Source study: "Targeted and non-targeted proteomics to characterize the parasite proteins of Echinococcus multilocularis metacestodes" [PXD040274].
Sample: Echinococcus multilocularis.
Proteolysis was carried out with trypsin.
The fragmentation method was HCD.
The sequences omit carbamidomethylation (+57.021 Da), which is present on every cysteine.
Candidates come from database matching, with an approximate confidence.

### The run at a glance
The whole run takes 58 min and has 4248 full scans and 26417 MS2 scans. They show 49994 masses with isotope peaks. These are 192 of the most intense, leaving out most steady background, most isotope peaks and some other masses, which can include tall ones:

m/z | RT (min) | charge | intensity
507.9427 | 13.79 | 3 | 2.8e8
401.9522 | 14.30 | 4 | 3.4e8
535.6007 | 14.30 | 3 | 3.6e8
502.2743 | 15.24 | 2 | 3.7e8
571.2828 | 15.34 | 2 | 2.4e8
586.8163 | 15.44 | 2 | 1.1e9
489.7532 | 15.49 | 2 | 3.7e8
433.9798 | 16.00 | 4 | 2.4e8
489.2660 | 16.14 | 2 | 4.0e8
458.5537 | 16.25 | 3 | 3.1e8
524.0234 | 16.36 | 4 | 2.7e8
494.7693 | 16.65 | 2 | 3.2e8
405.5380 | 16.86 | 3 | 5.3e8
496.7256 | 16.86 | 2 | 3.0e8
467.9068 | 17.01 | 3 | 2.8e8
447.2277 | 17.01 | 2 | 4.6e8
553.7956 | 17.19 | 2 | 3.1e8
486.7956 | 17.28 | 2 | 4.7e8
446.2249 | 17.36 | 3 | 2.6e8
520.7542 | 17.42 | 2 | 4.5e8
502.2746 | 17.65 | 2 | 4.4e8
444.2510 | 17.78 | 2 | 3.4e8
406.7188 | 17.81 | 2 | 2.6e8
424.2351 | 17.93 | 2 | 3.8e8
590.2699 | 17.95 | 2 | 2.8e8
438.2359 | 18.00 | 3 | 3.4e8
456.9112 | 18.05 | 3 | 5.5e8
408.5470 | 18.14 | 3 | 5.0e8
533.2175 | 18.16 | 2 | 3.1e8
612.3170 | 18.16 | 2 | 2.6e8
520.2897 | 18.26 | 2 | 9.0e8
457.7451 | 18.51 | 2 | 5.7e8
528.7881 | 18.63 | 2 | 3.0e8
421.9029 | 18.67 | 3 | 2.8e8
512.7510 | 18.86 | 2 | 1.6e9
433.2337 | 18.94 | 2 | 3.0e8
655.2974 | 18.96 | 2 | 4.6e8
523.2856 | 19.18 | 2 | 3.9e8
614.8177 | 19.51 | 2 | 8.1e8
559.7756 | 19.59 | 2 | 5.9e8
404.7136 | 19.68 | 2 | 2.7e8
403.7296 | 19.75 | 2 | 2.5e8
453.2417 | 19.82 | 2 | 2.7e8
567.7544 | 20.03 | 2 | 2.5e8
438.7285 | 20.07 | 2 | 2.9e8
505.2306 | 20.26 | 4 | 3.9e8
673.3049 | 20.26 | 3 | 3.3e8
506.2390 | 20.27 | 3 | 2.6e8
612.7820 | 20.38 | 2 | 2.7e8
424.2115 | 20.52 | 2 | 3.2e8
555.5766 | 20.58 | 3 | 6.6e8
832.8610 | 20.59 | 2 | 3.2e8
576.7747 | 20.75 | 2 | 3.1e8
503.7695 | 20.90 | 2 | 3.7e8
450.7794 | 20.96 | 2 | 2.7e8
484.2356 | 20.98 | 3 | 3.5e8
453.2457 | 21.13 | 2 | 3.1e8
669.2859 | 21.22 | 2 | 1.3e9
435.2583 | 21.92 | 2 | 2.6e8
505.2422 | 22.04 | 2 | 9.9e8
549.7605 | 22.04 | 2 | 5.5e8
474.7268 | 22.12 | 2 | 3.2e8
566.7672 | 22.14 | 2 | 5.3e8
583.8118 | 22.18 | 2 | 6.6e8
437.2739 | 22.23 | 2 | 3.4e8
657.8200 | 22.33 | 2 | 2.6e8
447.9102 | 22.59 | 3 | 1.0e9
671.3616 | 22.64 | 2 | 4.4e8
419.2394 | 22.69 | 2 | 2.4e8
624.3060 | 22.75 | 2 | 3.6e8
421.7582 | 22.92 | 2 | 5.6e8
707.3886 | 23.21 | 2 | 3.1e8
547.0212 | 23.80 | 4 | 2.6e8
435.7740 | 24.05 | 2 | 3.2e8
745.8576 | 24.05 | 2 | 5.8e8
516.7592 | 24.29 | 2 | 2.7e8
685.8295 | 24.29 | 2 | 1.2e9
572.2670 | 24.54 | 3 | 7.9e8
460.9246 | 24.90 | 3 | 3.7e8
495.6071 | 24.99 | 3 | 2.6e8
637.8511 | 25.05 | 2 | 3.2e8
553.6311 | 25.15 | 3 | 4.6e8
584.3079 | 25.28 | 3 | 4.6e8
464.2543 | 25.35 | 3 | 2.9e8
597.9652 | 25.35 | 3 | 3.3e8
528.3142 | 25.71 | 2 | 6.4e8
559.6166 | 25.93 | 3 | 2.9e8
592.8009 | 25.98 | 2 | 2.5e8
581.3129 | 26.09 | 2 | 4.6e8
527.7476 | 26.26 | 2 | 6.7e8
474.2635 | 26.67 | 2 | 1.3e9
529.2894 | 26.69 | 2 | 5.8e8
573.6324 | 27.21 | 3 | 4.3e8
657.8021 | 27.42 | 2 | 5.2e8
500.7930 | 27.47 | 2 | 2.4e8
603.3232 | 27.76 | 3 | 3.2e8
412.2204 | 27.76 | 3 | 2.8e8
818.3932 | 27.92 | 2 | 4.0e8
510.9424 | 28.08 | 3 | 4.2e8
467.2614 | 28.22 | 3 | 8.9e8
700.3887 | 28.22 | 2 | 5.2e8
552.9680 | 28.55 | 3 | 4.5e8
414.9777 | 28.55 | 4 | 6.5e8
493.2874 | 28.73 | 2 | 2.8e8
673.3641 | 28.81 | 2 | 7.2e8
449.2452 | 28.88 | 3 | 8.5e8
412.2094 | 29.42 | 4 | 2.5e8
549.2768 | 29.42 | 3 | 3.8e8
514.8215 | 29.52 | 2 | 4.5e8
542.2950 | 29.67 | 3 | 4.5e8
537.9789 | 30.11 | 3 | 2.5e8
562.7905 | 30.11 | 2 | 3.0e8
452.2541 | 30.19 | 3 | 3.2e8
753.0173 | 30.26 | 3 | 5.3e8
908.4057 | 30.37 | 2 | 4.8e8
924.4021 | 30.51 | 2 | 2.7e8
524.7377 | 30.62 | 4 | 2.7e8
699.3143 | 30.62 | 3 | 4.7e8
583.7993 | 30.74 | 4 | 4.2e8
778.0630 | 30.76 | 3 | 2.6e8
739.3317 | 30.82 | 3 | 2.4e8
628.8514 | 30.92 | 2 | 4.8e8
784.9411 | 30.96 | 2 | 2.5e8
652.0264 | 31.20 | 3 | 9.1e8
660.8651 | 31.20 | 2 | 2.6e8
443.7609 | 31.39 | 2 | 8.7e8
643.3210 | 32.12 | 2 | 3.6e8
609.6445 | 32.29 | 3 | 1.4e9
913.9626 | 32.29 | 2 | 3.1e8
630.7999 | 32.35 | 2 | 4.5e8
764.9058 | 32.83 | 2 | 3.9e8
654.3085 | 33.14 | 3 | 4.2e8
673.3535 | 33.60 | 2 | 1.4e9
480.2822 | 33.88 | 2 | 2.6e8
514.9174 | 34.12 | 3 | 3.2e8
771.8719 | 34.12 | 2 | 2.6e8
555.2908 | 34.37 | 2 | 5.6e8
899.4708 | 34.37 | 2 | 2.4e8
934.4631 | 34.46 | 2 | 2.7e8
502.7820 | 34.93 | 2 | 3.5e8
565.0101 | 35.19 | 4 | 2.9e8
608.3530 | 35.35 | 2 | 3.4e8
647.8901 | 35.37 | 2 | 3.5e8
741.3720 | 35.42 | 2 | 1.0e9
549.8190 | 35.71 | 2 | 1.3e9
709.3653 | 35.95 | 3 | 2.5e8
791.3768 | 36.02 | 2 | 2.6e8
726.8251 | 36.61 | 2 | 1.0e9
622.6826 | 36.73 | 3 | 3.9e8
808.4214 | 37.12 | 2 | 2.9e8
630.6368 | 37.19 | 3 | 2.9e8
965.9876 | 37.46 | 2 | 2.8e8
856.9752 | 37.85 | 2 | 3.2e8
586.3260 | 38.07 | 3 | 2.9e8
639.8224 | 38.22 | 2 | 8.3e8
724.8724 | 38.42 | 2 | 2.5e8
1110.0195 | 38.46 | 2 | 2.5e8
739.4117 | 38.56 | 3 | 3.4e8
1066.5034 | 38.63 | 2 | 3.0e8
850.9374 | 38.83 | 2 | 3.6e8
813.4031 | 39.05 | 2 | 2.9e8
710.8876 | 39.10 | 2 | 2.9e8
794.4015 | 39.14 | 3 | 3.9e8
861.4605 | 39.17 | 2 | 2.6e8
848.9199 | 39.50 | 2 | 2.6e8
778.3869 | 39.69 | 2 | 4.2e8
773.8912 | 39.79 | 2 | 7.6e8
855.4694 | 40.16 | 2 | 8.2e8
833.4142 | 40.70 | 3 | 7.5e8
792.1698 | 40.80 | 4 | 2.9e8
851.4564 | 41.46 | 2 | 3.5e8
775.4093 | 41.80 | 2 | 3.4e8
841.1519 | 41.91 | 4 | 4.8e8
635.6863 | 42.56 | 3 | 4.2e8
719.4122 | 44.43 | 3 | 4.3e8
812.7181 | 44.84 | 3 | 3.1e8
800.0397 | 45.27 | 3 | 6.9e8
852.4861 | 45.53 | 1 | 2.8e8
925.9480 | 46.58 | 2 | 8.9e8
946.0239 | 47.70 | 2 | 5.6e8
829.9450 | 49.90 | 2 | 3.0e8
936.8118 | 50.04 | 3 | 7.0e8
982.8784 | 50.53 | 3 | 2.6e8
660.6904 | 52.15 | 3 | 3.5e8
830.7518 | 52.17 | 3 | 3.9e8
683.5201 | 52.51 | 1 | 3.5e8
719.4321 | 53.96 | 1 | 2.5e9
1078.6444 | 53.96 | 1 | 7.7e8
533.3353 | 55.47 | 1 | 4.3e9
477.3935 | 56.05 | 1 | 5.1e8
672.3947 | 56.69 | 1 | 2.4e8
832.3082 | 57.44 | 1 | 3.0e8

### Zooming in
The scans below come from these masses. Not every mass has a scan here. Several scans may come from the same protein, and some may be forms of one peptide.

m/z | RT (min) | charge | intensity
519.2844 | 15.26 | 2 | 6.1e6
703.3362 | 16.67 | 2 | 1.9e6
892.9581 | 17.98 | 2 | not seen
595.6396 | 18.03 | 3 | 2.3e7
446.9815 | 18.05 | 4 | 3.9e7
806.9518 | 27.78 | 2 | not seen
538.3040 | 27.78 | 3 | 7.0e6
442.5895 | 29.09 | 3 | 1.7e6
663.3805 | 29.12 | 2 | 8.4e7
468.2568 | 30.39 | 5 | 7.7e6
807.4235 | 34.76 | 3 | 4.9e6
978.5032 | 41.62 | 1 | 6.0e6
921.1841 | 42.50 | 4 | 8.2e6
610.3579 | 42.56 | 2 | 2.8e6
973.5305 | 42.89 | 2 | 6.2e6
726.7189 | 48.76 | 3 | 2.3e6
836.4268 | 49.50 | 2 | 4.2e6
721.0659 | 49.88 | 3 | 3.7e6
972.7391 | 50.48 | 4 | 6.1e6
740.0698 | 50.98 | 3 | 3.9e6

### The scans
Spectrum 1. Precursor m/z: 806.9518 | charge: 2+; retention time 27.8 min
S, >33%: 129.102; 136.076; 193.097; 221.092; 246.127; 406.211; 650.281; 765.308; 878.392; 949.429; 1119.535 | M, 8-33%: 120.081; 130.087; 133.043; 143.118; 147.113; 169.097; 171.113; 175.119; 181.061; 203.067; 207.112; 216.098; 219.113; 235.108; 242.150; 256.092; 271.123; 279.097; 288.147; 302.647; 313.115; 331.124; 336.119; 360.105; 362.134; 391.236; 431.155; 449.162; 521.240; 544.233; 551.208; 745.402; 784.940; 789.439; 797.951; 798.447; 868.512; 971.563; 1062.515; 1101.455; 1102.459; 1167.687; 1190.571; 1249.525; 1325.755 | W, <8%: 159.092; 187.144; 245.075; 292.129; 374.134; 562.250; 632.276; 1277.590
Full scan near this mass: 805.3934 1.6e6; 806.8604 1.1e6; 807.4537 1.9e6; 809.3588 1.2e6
Assignments:
- 175.119: y1 +R
- 745.402: y6
- 971.563: y8 +LI
- 1167.687: y10 +PV
- 1325.755: y12 +GT
- 288.147: b2 +MR
- 868.512: b8
- 271.123: b2-NH3
- 797.951: prec-H2O++
- 798.447: prec-NH3++
Candidate: MRGTPVLILNQNTR - 90%
Looks chimeric with: GYDSAGIAIDEDCVK, charge 2, m/z 806.86; its peaks: y1 147.113, b2 221.092, b3 336.119, y3 406.211, y4 521.240, b6 551.208, y5 650.281, y6 765.308, y7 878.392, y8 949.429, y9 1062.515, y10 1119.535, y11 1190.571

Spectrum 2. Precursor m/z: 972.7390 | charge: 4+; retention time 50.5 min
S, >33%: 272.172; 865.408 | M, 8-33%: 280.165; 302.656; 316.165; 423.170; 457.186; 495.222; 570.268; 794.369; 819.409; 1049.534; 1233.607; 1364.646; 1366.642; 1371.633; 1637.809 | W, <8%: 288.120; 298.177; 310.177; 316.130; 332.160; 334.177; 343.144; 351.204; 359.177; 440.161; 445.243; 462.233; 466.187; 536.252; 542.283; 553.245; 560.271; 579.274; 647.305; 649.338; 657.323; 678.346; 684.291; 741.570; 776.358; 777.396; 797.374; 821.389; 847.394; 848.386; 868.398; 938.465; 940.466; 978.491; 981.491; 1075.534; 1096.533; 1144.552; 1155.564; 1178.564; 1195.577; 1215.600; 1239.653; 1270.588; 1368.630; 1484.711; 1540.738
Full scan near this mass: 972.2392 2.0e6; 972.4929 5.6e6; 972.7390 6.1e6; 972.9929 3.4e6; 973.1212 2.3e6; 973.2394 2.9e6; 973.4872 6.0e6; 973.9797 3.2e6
Assignments:
- 272.172: y2 +PR
- 684.291: y5 +HCD
- 797.374: y6 +L
- 868.398: y7 +A
- 981.491: y8 +L
- 1096.533: y9 +D
- 1195.577: y10 +V
- 1540.738: y13 +PTF
- 1637.809: y14 +P
- 819.409: y14++
- 495.222: b4
- 794.369: b7 +PTT
- 865.408: b8 +A
- 1075.534: b10 +PI
- 1233.607: b12 +SA
- 1178.564: y10-NH3
- 940.466: y16-H2O++
- 776.358: b7-H2O
- 847.394: b8-H2O
- 1144.552: b11-H2O
- 1215.600: b12-H2O
- 280.165: PIS-H2O internal
- 298.177: PIS internal
- 316.165: VSF-H2O internal
- 334.177: VSF internal
- 343.144: PMN internal
- 445.243: SFLP internal
- 457.186: PMNN internal
- 560.271: PTFVD internal
- 570.268: PMNNL internal
- 657.323: PPTFVD internal
Candidate: HVEEPTTAPISAPMNNLVSFLPPTFVDLALHCDPR isolated at M+2 - 80%; alternatively another sequence or form - 20%

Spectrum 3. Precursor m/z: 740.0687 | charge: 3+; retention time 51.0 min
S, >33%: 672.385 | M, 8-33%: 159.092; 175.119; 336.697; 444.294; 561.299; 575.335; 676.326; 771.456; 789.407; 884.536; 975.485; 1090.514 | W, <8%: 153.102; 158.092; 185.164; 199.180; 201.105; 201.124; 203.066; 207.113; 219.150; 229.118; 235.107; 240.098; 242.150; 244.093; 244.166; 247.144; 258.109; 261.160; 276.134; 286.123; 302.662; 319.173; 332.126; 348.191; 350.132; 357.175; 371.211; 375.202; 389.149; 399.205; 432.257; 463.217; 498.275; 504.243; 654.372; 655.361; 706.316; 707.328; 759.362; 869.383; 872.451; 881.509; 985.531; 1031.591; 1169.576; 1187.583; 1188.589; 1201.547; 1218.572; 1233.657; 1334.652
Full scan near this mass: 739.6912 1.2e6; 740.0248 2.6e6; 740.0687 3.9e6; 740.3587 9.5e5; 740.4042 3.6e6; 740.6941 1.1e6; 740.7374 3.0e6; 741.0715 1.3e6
Assignments:
- 175.119: y1 +R
- 444.294: y4 +GLV
- 575.335: y5 +M
- 672.385: y6 +P
- 336.697: y6++
- 771.456: y7 +V
- 884.536: y8 +L
- 1031.591: y9 +F
- 1233.657: y11 +DS
- 759.362: b6
- 872.451: b7 +L
- 985.531: b8 +L
- 1187.583: b10 +DS
- 1334.652: b11 +F
- 158.092: y1-NH3
- 655.361: y6-NH3
- 1169.576: b10-H2O
- 201.124: LD-CO internal
- 203.066: DS internal
- 207.113: SF-CO internal
- 229.118: LD internal
- 235.107: SF internal
- 240.098: EQ-H2O internal
- 242.150: QL internal
- 258.109: EQ internal
- 261.160: FL internal
- 286.123: PMG internal
- 332.126: DSF-H2O internal
- 348.191: SFL internal
- 350.132: DSF internal
- 389.149: MEQ internal
- 399.205: PMGL internal
- 463.217: LDSF internal
- 498.275: PMGLV internal
- 1188.589: b10 13C
Candidate: LKEMEQLLDSFLVPMGLVR - 99%

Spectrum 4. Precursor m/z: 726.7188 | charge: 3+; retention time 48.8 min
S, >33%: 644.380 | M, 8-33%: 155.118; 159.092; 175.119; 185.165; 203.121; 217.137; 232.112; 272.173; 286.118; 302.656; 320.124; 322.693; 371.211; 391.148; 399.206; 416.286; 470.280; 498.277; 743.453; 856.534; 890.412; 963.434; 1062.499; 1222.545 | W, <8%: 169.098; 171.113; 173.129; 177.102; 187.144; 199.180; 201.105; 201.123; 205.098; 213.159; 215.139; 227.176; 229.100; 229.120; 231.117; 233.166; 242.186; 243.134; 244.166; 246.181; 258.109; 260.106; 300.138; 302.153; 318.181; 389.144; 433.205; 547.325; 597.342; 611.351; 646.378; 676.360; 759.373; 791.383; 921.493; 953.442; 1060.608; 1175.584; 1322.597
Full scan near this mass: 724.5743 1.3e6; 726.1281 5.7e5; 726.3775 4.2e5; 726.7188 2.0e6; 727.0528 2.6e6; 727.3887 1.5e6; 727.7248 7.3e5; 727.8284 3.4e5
Assignments:
- 246.181: y2 +VK
- 416.286: y4 +GL
- 547.325: y5 +M
- 644.380: y6 +P
- 322.693: y6++
- 743.453: y7 +V
- 856.534: y8 +L
- 1060.608: y10 +GF
- 242.186: b2 +LK
- 759.373: b6
- 890.412: b7 +M
- 1322.597: b11
- 302.153: MGL internal
- 318.181: GFL internal
- 320.124: DGF internal
- 399.206: PMGL internal
- 433.205: LDGF internal
- 498.277: PMGLV internal
Candidate: LKEMEQMLDGFLVPMGLVK - 99%

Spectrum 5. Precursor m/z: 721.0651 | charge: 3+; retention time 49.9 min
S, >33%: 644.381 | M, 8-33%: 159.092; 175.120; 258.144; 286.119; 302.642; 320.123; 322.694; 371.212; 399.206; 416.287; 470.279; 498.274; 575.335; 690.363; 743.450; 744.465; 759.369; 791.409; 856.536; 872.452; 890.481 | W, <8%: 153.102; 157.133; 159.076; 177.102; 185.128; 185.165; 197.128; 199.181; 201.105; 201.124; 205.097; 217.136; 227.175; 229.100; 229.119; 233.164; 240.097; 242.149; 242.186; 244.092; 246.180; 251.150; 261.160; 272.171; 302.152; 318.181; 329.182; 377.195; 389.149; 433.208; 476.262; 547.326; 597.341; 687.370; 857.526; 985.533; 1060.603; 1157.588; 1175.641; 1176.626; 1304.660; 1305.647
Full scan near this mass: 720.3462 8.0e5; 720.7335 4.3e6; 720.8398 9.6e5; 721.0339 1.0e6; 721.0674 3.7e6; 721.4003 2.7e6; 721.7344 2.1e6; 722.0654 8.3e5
Assignments:
- 246.180: y2 +VK
- 416.287: y4 +GL
- 547.326: y5 +M
- 644.381: y6 +P
- 322.694: y6++
- 743.450: y7 +V
- 856.536: y8 +L
- 1175.641: y11 +DGF
- 242.186: b2 +LK
- 759.369: b6
- 872.452: b7 +L
- 985.533: b8 +L
- 1157.588: b10 +DG
- 1304.660: b11 +F
- 286.119: PMG internal
- 302.152: MGL internal
- 318.181: GFL internal
- 320.123: DGF internal
- 389.149: MEQ internal
- 399.206: PMGL internal
- 433.208: LDGF internal
- 498.274: PMGLV internal
Candidate: LKEMEQLLDGFLVPMGLVK isolated at M+1 - 99%

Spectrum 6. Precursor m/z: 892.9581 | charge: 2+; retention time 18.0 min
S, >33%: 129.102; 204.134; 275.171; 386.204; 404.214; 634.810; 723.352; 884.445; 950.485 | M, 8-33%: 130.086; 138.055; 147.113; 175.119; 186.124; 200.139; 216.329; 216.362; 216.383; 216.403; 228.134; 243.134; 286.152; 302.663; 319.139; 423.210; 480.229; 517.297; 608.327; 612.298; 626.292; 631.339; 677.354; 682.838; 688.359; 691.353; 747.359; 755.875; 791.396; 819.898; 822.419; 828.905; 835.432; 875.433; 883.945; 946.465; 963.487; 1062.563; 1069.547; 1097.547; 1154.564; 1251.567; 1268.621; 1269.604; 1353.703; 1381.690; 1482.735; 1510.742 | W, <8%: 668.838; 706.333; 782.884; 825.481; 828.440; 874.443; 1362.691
Assignments:
- 147.113: y1 +K
- 204.134: y2 +G
- 275.171: y3 +A
- 404.214: y4 +E
- 517.297: y5 +I
- 631.339: y6 +N
- 688.359: y7 +G
- 835.432: y8 +F
- 963.487: y9 +Q
- 1062.563: y10 +V
- 1362.691: y13 +GKD
- 286.152: b2 +RE
- 423.210: b3 +H
- 480.229: b4 +G
- 608.327: b5 +K
- 723.352: b6 +D
- 822.419: b7 +V
- 950.485: b8 +Q
- 1097.547: b9 +F
- 1154.564: b10 +G
- 1268.621: b11 +N
- 634.810: b11++
- 1381.690: b12 +I
- 691.353: b12++
- 1510.742: b13 +E
- 755.875: b13++
- 791.396: b14++ +A
- 819.898: b15++ +G
- 129.102: y1-H2O
- 130.086: y1-NH3
- 186.124: y2-H2O
- 386.204: y4-H2O
- 946.465: y9-NH3
- 1482.735: y14-NH3
- 706.333: b6-NH3
- 626.292: b11-NH3++
- 682.838: b12-NH3++
- 747.359: b13-NH3++
- 782.884: b14-NH3++
- 1069.547: a9
- 1353.703: a12
- 883.945: prec-H2O++
- 884.445: prec-NH3++
- 200.139: VQ-CO internal
- 228.134: VQ internal
- 243.134: IE internal
- 319.139: FGN internal
Candidate: REHGKDVQFGNIEAGK - 99%

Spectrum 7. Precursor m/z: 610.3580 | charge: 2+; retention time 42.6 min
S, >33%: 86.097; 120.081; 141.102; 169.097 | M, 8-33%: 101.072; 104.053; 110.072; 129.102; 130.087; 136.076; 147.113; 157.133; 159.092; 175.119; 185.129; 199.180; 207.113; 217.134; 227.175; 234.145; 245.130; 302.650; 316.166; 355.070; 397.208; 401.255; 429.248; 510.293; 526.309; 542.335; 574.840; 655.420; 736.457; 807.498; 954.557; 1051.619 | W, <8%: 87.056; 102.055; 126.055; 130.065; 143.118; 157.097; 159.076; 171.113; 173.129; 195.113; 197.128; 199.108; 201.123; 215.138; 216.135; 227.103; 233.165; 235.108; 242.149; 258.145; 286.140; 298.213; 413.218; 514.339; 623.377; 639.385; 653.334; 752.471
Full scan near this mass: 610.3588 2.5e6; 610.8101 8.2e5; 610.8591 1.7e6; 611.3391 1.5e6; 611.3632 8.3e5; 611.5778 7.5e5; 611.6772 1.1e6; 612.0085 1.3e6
Assignments:
- 147.113: y1 +K
- 234.145: y2 +S
- 397.208: y3 +Y
- 510.293: y4 +L
- 623.377: y5 +L
- 736.457: y6 +I
- 807.498: y7 +A
- 954.557: y8 +F
- 1051.619: y9 +P
- 526.309: y9++
- 574.840: y10++ +P
- 169.097: b2 +AP
- 413.218: b4 +PF
- 129.102: y1-H2O
- 130.087: y1-NH3
- 216.135: y2-H2O
- 141.102: a2
- 157.133: AI-CO internal
- 185.129: AI internal
- 195.113: PP internal
- 199.180: IL-CO internal
- 217.134: PF-CO internal
- 227.175: IL internal
- 245.130: PF internal
- 298.213: AIL internal
- 316.166: PFA internal
- 429.248: PFAI internal
- 542.335: PFAIL internal
- 639.385: PPFAIL internal
- 655.420: PFAILL internal
- 86.097: immonium L/I
- 120.081: immonium F
- 136.076: immonium Y
Candidate: APPFAILLYSK - 99%

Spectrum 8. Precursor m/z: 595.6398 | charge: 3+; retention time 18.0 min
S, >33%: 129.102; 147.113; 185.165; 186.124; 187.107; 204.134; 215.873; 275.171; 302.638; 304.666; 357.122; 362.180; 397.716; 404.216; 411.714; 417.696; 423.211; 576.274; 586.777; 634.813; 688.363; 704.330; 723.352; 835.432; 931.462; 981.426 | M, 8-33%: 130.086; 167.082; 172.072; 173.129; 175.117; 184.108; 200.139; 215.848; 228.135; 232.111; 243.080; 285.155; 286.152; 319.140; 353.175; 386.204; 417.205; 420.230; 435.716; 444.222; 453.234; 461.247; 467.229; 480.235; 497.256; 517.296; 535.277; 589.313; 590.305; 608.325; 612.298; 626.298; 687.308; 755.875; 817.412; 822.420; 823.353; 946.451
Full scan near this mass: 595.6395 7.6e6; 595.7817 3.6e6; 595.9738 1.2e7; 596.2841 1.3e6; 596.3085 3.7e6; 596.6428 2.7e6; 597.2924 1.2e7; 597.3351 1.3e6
The same neutral mass as scan 6, at another charge and at about the same time. Shared peaks include scan 6's b13++, y1, y2, y3, y4, y5, y7 and y8.
Assignments:
- 147.113: y1 +K
- 204.134: y2 +G
- 275.171: y3 +A
- 404.216: y4 +E
- 517.296: y5 +I
- 688.363: y7 +GN
- 835.432: y8 +F
- 286.152: b2 +RE
- 423.211: b3 +H
- 480.235: b4 +G
- 608.325: b5 +K
- 304.666: b5++
- 723.352: b6 +D
- 362.180: b6++
- 822.420: b7 +V
- 411.714: b7++
- 634.813: b11++
- 755.875: b13++ +IE
- 129.102: y1-H2O
- 130.086: y1-NH3
- 186.124: y2-H2O
- 187.107: y2-NH3
- 386.204: y4-H2O
- 817.412: y8-H2O
- 946.451: y9-NH3
- 353.175: b6-H2O++
- 467.229: b8-NH3++
- 626.298: b11-NH3++
- 172.072: GN internal
- 200.139: VQ-CO internal
- 228.135: VQ internal
- 285.155: GNI internal
- 319.140: FGN internal
Candidate: REHGKDVQFGNIEAGK - 99%
Looks chimeric with: QMNLQDQTGR, charge 2, m/z 595.78; its peaks: y1 175.117, y4 461.247, y5 576.274, y6 704.330, y8 931.462

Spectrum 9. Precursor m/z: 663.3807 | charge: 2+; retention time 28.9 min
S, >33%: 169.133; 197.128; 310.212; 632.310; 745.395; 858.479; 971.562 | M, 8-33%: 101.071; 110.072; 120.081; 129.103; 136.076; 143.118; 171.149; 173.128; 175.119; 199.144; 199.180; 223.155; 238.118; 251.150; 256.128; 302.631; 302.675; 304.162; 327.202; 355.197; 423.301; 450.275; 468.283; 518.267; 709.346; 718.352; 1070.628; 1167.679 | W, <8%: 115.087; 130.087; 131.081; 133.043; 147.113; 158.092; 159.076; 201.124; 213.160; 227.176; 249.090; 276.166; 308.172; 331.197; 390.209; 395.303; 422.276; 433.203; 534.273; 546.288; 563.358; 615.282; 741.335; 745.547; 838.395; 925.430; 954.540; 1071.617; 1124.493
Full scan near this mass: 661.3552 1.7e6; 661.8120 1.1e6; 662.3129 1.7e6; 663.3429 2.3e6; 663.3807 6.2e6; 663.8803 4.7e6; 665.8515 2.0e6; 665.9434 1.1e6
Relative to scan 1, this peptide measures about 287.14 Da lighter. The peaks in common include scan 1's y1, y6, y8 and y10.
Assignments:
- 175.119: y1 +R
- 276.166: y2 +T
- 390.209: y3 +N
- 518.267: y4 +Q
- 632.310: y5 +N
- 745.395: y6 +L
- 858.479: y7 +I
- 971.562: y8 +L
- 1070.628: y9 +V
- 1167.679: y10 +P
- 159.076: b2 +GT
- 256.128: b3 +P
- 355.197: b4 +V
- 468.283: b5 +L
- 158.092: y1-NH3
- 615.282: y5-NH3
- 954.540: y8-NH3
- 238.118: b3-H2O
- 450.275: b5-H2O
- 563.358: b6-H2O
- 131.081: a2
- 327.202: a4
- 169.133: PV-CO internal
- 197.128: PV internal
- 199.180: LI-CO internal
- 213.160: VL internal
- 227.176: LI internal
- 310.212: PVL internal
- 101.071: immonium Q
Candidate: GTPVLILNQNTR - 99%

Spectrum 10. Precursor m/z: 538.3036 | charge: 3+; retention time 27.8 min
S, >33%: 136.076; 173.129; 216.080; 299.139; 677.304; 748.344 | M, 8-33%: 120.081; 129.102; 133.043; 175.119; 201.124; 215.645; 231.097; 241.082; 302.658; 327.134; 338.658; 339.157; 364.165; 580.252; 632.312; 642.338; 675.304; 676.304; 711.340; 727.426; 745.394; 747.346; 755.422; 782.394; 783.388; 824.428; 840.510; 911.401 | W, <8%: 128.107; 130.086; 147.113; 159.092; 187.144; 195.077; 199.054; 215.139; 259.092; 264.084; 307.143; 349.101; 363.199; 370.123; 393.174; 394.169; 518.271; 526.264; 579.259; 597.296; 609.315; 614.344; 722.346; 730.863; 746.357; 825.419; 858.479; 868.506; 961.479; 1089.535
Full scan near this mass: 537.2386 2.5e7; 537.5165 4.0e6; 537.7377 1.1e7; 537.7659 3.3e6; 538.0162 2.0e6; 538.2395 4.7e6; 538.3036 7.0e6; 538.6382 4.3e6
The same neutral mass as scan 1, in a different charge state and at about the same time. Recurring here: scan 1's b8, y1 and y6.
Assignments:
- 175.119: y1 +R
- 518.271: y4 +QNT
- 632.312: y5 +N
- 745.394: y6 +L
- 858.479: y7 +I
- 642.338: b6
- 755.422: b7 +L
- 868.506: b8 +I
- 614.344: a6
- 727.426: a7
- 840.510: a8
Candidate: MRGTPVLILNQNTR - 90%

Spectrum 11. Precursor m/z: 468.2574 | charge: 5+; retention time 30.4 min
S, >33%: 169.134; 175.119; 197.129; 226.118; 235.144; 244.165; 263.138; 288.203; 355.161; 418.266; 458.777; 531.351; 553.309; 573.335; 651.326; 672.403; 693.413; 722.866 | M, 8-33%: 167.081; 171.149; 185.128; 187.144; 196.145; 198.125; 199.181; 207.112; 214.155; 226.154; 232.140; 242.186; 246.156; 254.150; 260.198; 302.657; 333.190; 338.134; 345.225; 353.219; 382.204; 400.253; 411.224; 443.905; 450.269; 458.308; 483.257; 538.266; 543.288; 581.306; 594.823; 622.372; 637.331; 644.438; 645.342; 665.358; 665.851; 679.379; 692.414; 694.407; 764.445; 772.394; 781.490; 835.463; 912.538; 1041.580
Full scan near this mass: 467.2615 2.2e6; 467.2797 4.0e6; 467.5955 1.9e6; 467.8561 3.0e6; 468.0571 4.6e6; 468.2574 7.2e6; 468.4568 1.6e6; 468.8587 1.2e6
Assignments: no ion series assigned
Candidate: unassigned

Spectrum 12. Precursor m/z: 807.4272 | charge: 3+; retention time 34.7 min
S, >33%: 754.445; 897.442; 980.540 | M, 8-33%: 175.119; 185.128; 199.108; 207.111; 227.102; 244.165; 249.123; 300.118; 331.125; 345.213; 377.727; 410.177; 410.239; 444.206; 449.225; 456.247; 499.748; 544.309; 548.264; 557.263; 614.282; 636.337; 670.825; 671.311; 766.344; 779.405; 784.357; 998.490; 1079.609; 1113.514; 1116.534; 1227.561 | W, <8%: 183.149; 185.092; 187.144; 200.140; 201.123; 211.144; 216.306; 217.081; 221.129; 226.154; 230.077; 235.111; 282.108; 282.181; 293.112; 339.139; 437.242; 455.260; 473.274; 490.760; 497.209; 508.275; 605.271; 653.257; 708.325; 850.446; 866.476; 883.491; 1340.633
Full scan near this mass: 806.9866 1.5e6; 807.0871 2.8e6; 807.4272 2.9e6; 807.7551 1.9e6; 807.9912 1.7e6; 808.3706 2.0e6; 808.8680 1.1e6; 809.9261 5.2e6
Assignments:
- 345.213: y3 +PTK
- 473.274: y4 +Q
- 544.309: y5 +A
- 754.445: y7 +PL
- 377.727: y7++
- 883.491: y8 +E
- 980.540: y9 +P
- 1079.609: y10 +V
- 339.139: b4
- 410.177: b5 +A
- 497.209: b6 +S
- 784.357: b9 +SSL
- 897.442: b10 +L
- 449.225: b10++
- 998.490: b11 +T
- 499.748: b11++
- 1113.514: b12 +D
- 557.263: b12++
- 1227.561: b13 +N
- 614.282: b13++
- 1340.633: b14 +I
- 670.825: b14++
- 455.260: y4-H2O
- 456.247: y4-NH3
- 653.257: b8-H2O
- 766.344: b9-H2O
- 548.264: b12-H2O++
- 605.271: b13-H2O++
- 183.149: PL-CO internal
- 185.128: LA internal
- 199.108: PT internal
- 201.123: SL internal
- 211.144: PL internal
- 217.081: TD internal
- 227.102: PE internal
- 230.077: DN internal
- 282.181: PLA internal
- 331.125: TDN internal
- 410.239: PLAQ internal
- 437.242: PEPL internal
- 444.206: LTDN internal
- 508.275: PEPLA internal
- 636.337: PEPLAQ internal
Candidate: SGGHASSSLLTDNIVPEPLAQPTK isolated at M+1 - 85%; alternatively another sequence or form - 15%

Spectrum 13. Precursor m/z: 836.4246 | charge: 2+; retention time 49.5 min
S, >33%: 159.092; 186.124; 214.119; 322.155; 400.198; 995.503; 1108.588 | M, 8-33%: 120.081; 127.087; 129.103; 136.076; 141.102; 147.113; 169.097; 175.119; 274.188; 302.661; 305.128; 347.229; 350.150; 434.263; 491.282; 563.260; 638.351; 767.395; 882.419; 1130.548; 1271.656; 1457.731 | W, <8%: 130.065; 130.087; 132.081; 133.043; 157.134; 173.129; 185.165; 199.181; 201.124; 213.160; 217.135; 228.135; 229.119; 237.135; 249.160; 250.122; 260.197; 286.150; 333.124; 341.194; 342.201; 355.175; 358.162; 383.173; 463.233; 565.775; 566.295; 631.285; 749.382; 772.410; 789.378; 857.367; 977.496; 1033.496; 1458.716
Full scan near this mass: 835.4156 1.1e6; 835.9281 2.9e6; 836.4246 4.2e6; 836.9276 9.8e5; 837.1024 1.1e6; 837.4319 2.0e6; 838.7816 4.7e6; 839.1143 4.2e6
Assignments: no ion series assigned
Candidate: unassigned

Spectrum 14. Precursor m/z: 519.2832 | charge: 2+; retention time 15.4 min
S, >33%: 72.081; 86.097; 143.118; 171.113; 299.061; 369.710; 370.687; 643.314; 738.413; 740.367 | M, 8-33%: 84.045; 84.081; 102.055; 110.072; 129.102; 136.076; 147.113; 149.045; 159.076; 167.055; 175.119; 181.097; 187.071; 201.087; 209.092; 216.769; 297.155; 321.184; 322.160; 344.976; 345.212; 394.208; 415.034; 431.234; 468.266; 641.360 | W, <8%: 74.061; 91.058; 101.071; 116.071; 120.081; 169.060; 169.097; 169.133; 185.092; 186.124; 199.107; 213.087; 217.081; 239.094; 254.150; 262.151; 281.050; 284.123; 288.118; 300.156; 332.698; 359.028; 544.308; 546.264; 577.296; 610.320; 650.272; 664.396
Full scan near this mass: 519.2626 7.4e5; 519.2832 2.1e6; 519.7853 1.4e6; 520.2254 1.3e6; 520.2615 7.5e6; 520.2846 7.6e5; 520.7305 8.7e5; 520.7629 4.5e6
Assignments:
- 147.113: y1 +K
- 345.212: y3 +PT
- 544.308: y5 +AQ
- 641.360: y6 +P
- 321.184: y6++
- 738.413: y7 +P
- 369.710: y7++
- 171.113: b2 +VA
- 300.156: b3 +E
- 129.102: y1-H2O
- 143.118: a2
- 297.155: PAQ internal
- 394.208: PPAQ internal
- 72.081: immonium V
- 74.061: immonium T
- 84.045: immonium E-H2O
- 84.081: immonium K-NH3
- 101.071: immonium Q
- 102.055: immonium E
Candidate: VAEPPAQPTK - 99%
Looks chimeric with: EGIPPDQQR, charge 2, m/z 520.26; its peaks: y1 175.119, b2 187.071, y3 431.234, y4 546.264, y5 643.314, y6 740.367

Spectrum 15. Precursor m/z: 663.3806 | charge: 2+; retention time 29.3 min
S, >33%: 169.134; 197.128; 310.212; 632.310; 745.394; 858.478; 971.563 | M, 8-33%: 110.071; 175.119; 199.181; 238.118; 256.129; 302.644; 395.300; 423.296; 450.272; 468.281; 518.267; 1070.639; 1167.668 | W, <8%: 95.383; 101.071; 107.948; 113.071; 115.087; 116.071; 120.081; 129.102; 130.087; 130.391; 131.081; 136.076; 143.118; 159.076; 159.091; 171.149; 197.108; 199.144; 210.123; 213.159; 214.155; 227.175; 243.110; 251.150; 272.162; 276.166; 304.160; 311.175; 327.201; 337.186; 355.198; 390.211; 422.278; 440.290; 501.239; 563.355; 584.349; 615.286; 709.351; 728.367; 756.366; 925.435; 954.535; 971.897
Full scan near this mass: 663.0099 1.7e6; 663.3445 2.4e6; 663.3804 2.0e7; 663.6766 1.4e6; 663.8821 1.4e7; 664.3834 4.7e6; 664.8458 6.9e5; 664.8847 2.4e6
Same precursor as scan 9 and at about the same time. Shared peaks include scan 9's y2, y3, y4, y5, y6, y7, y8 and y9.
Assignments:
- 175.119: y1 +R
- 276.166: y2 +T
- 390.211: y3 +N
- 518.267: y4 +Q
- 632.310: y5 +N
- 745.394: y6 +L
- 858.478: y7 +I
- 971.563: y8 +L
- 1070.639: y9 +V
- 584.349: y10++ +P
- 159.076: b2 +GT
- 256.129: b3 +P
- 355.198: b4 +V
- 468.281: b5 +L
- 501.239: y4-NH3
- 615.286: y5-NH3
- 728.367: y6-NH3
- 954.535: y8-NH3
- 238.118: b3-H2O
- 337.186: b4-H2O
- 450.272: b5-H2O
- 563.355: b6-H2O
- 131.081: a2
- 327.201: a4
- 440.290: a5
- 169.134: PV-CO internal
- 197.128: PV internal
- 199.181: LI-CO internal
- 213.159: VL internal
- 227.175: LI internal
- 243.110: NQ internal
- 310.212: PVL internal
- 423.296: PVLI internal
- 101.071: immonium Q
Candidate: GTPVLILNQNTR - 99%

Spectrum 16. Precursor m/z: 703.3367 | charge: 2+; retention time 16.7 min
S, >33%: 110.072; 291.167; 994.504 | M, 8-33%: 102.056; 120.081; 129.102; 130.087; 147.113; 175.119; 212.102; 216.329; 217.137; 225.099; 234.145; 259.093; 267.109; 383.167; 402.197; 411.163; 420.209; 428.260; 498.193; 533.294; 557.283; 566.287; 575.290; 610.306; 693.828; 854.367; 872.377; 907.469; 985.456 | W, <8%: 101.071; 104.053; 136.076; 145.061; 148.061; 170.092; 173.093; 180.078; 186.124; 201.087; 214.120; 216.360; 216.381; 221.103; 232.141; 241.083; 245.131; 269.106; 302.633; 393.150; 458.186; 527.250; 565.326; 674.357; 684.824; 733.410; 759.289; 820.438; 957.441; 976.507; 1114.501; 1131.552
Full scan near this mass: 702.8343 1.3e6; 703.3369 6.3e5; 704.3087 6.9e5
Assignments:
- 147.113: y1 +K
- 234.145: y2 +S
- 291.167: y3 +G
- 420.209: y4 +E
- 533.294: y5 +L
- 733.410: y7 +SL
- 820.438: y8 +S
- 907.469: y9 +S
- 994.504: y10 +S
- 1131.552: y11 +H
- 566.287: y11++
- 145.061: b2 +SG
- 411.163: b4 +EH
- 498.193: b5 +S
- 759.289: b8 +SSS
- 872.377: b9 +L
- 985.456: b10 +L
- 1114.501: b11 +E
- 129.102: y1-H2O
- 130.087: y1-NH3
- 402.197: y4-H2O
- 557.283: y11-H2O++
- 393.150: b4-H2O
- 854.367: b9-H2O
- 383.167: a4
- 693.828: prec-H2O++
- 225.099: HS internal
- 267.109: EH internal
- 102.056: immonium E
- 110.072: immonium H
Candidate: SGEHSSSSLLEGSK isolated at M+1 - 99%

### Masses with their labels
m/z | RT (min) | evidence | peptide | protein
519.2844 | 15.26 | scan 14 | VAEPPAQPTK | Expressed protein (A0A068Y5Y0)
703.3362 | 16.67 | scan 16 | SGEHSSSSLLEGSK isolated at M+1 | Expressed protein (A0A068Y5Y0)
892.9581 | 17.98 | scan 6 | REHGKDVQFGNIEAGK | T-complex protein 1 subunit gamma (A0A068YCU0)
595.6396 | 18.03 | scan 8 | REHGKDVQFGNIEAGK | T-complex protein 1 subunit gamma (A0A068YCU0)
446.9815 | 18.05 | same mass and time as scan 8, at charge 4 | REHGKDVQFGNIEAGK | T-complex protein 1 subunit gamma (A0A068YCU0)
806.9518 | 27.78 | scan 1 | MRGTPVLILNQNTR | T-complex protein 1 subunit gamma (A0A068YCU0)
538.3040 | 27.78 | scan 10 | MRGTPVLILNQNTR | T-complex protein 1 subunit gamma (A0A068YCU0)
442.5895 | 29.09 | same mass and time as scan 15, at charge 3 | GTPVLILNQNTR | T-complex protein 1 subunit gamma (A0A068YCU0)
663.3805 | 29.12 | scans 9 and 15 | GTPVLILNQNTR | T-complex protein 1 subunit gamma (A0A068YCU0)
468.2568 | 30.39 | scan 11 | unlabelled | -
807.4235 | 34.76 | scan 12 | SGGHASSSLLTDNIVPEPLAQPTK isolated at M+1 | Expressed protein (A0A068Y5Y0)
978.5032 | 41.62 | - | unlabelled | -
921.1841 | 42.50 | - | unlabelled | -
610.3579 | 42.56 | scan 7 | APPFAILLYSK | Expressed protein (A0A068Y5Y0)
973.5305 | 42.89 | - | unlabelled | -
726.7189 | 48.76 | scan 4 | LKEMEQMLDGFLVPMGLVK | Expressed protein (A0A068Y5Y0)
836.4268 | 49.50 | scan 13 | unlabelled | -
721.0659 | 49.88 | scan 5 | LKEMEQLLDGFLVPMGLVK isolated at M+1 | Expressed protein (A0A068Y5Y0)
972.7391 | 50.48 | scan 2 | HVEEPTTAPISAPMNNLVSFLPPTFVDLALHCDPR isolated at M+2 (uncertain) | Expressed protein (A0A068Y5Y0), if the peptide is right
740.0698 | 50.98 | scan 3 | LKEMEQLLDSFLVPMGLVR | Expressed protein (A0A068Y5Y0)

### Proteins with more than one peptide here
- Scans 1, 6, 8, 9, 10 and 15: 3 peptides of T-complex protein 1 subunit gamma (EmuJ_000872100, A0A068YCU0). These scans cover residues 1-30 of its 539 residues.
- Scans 3, 4, 5, 7, 12, 14 and 16: 7 peptides of Expressed protein (EmuJ_000745900, A0A068Y5Y0). These scans cover residues 136-154, 236-259, 294-312, 371-413 and 449-459 of its 630 residues. Scan 2 may belong here too.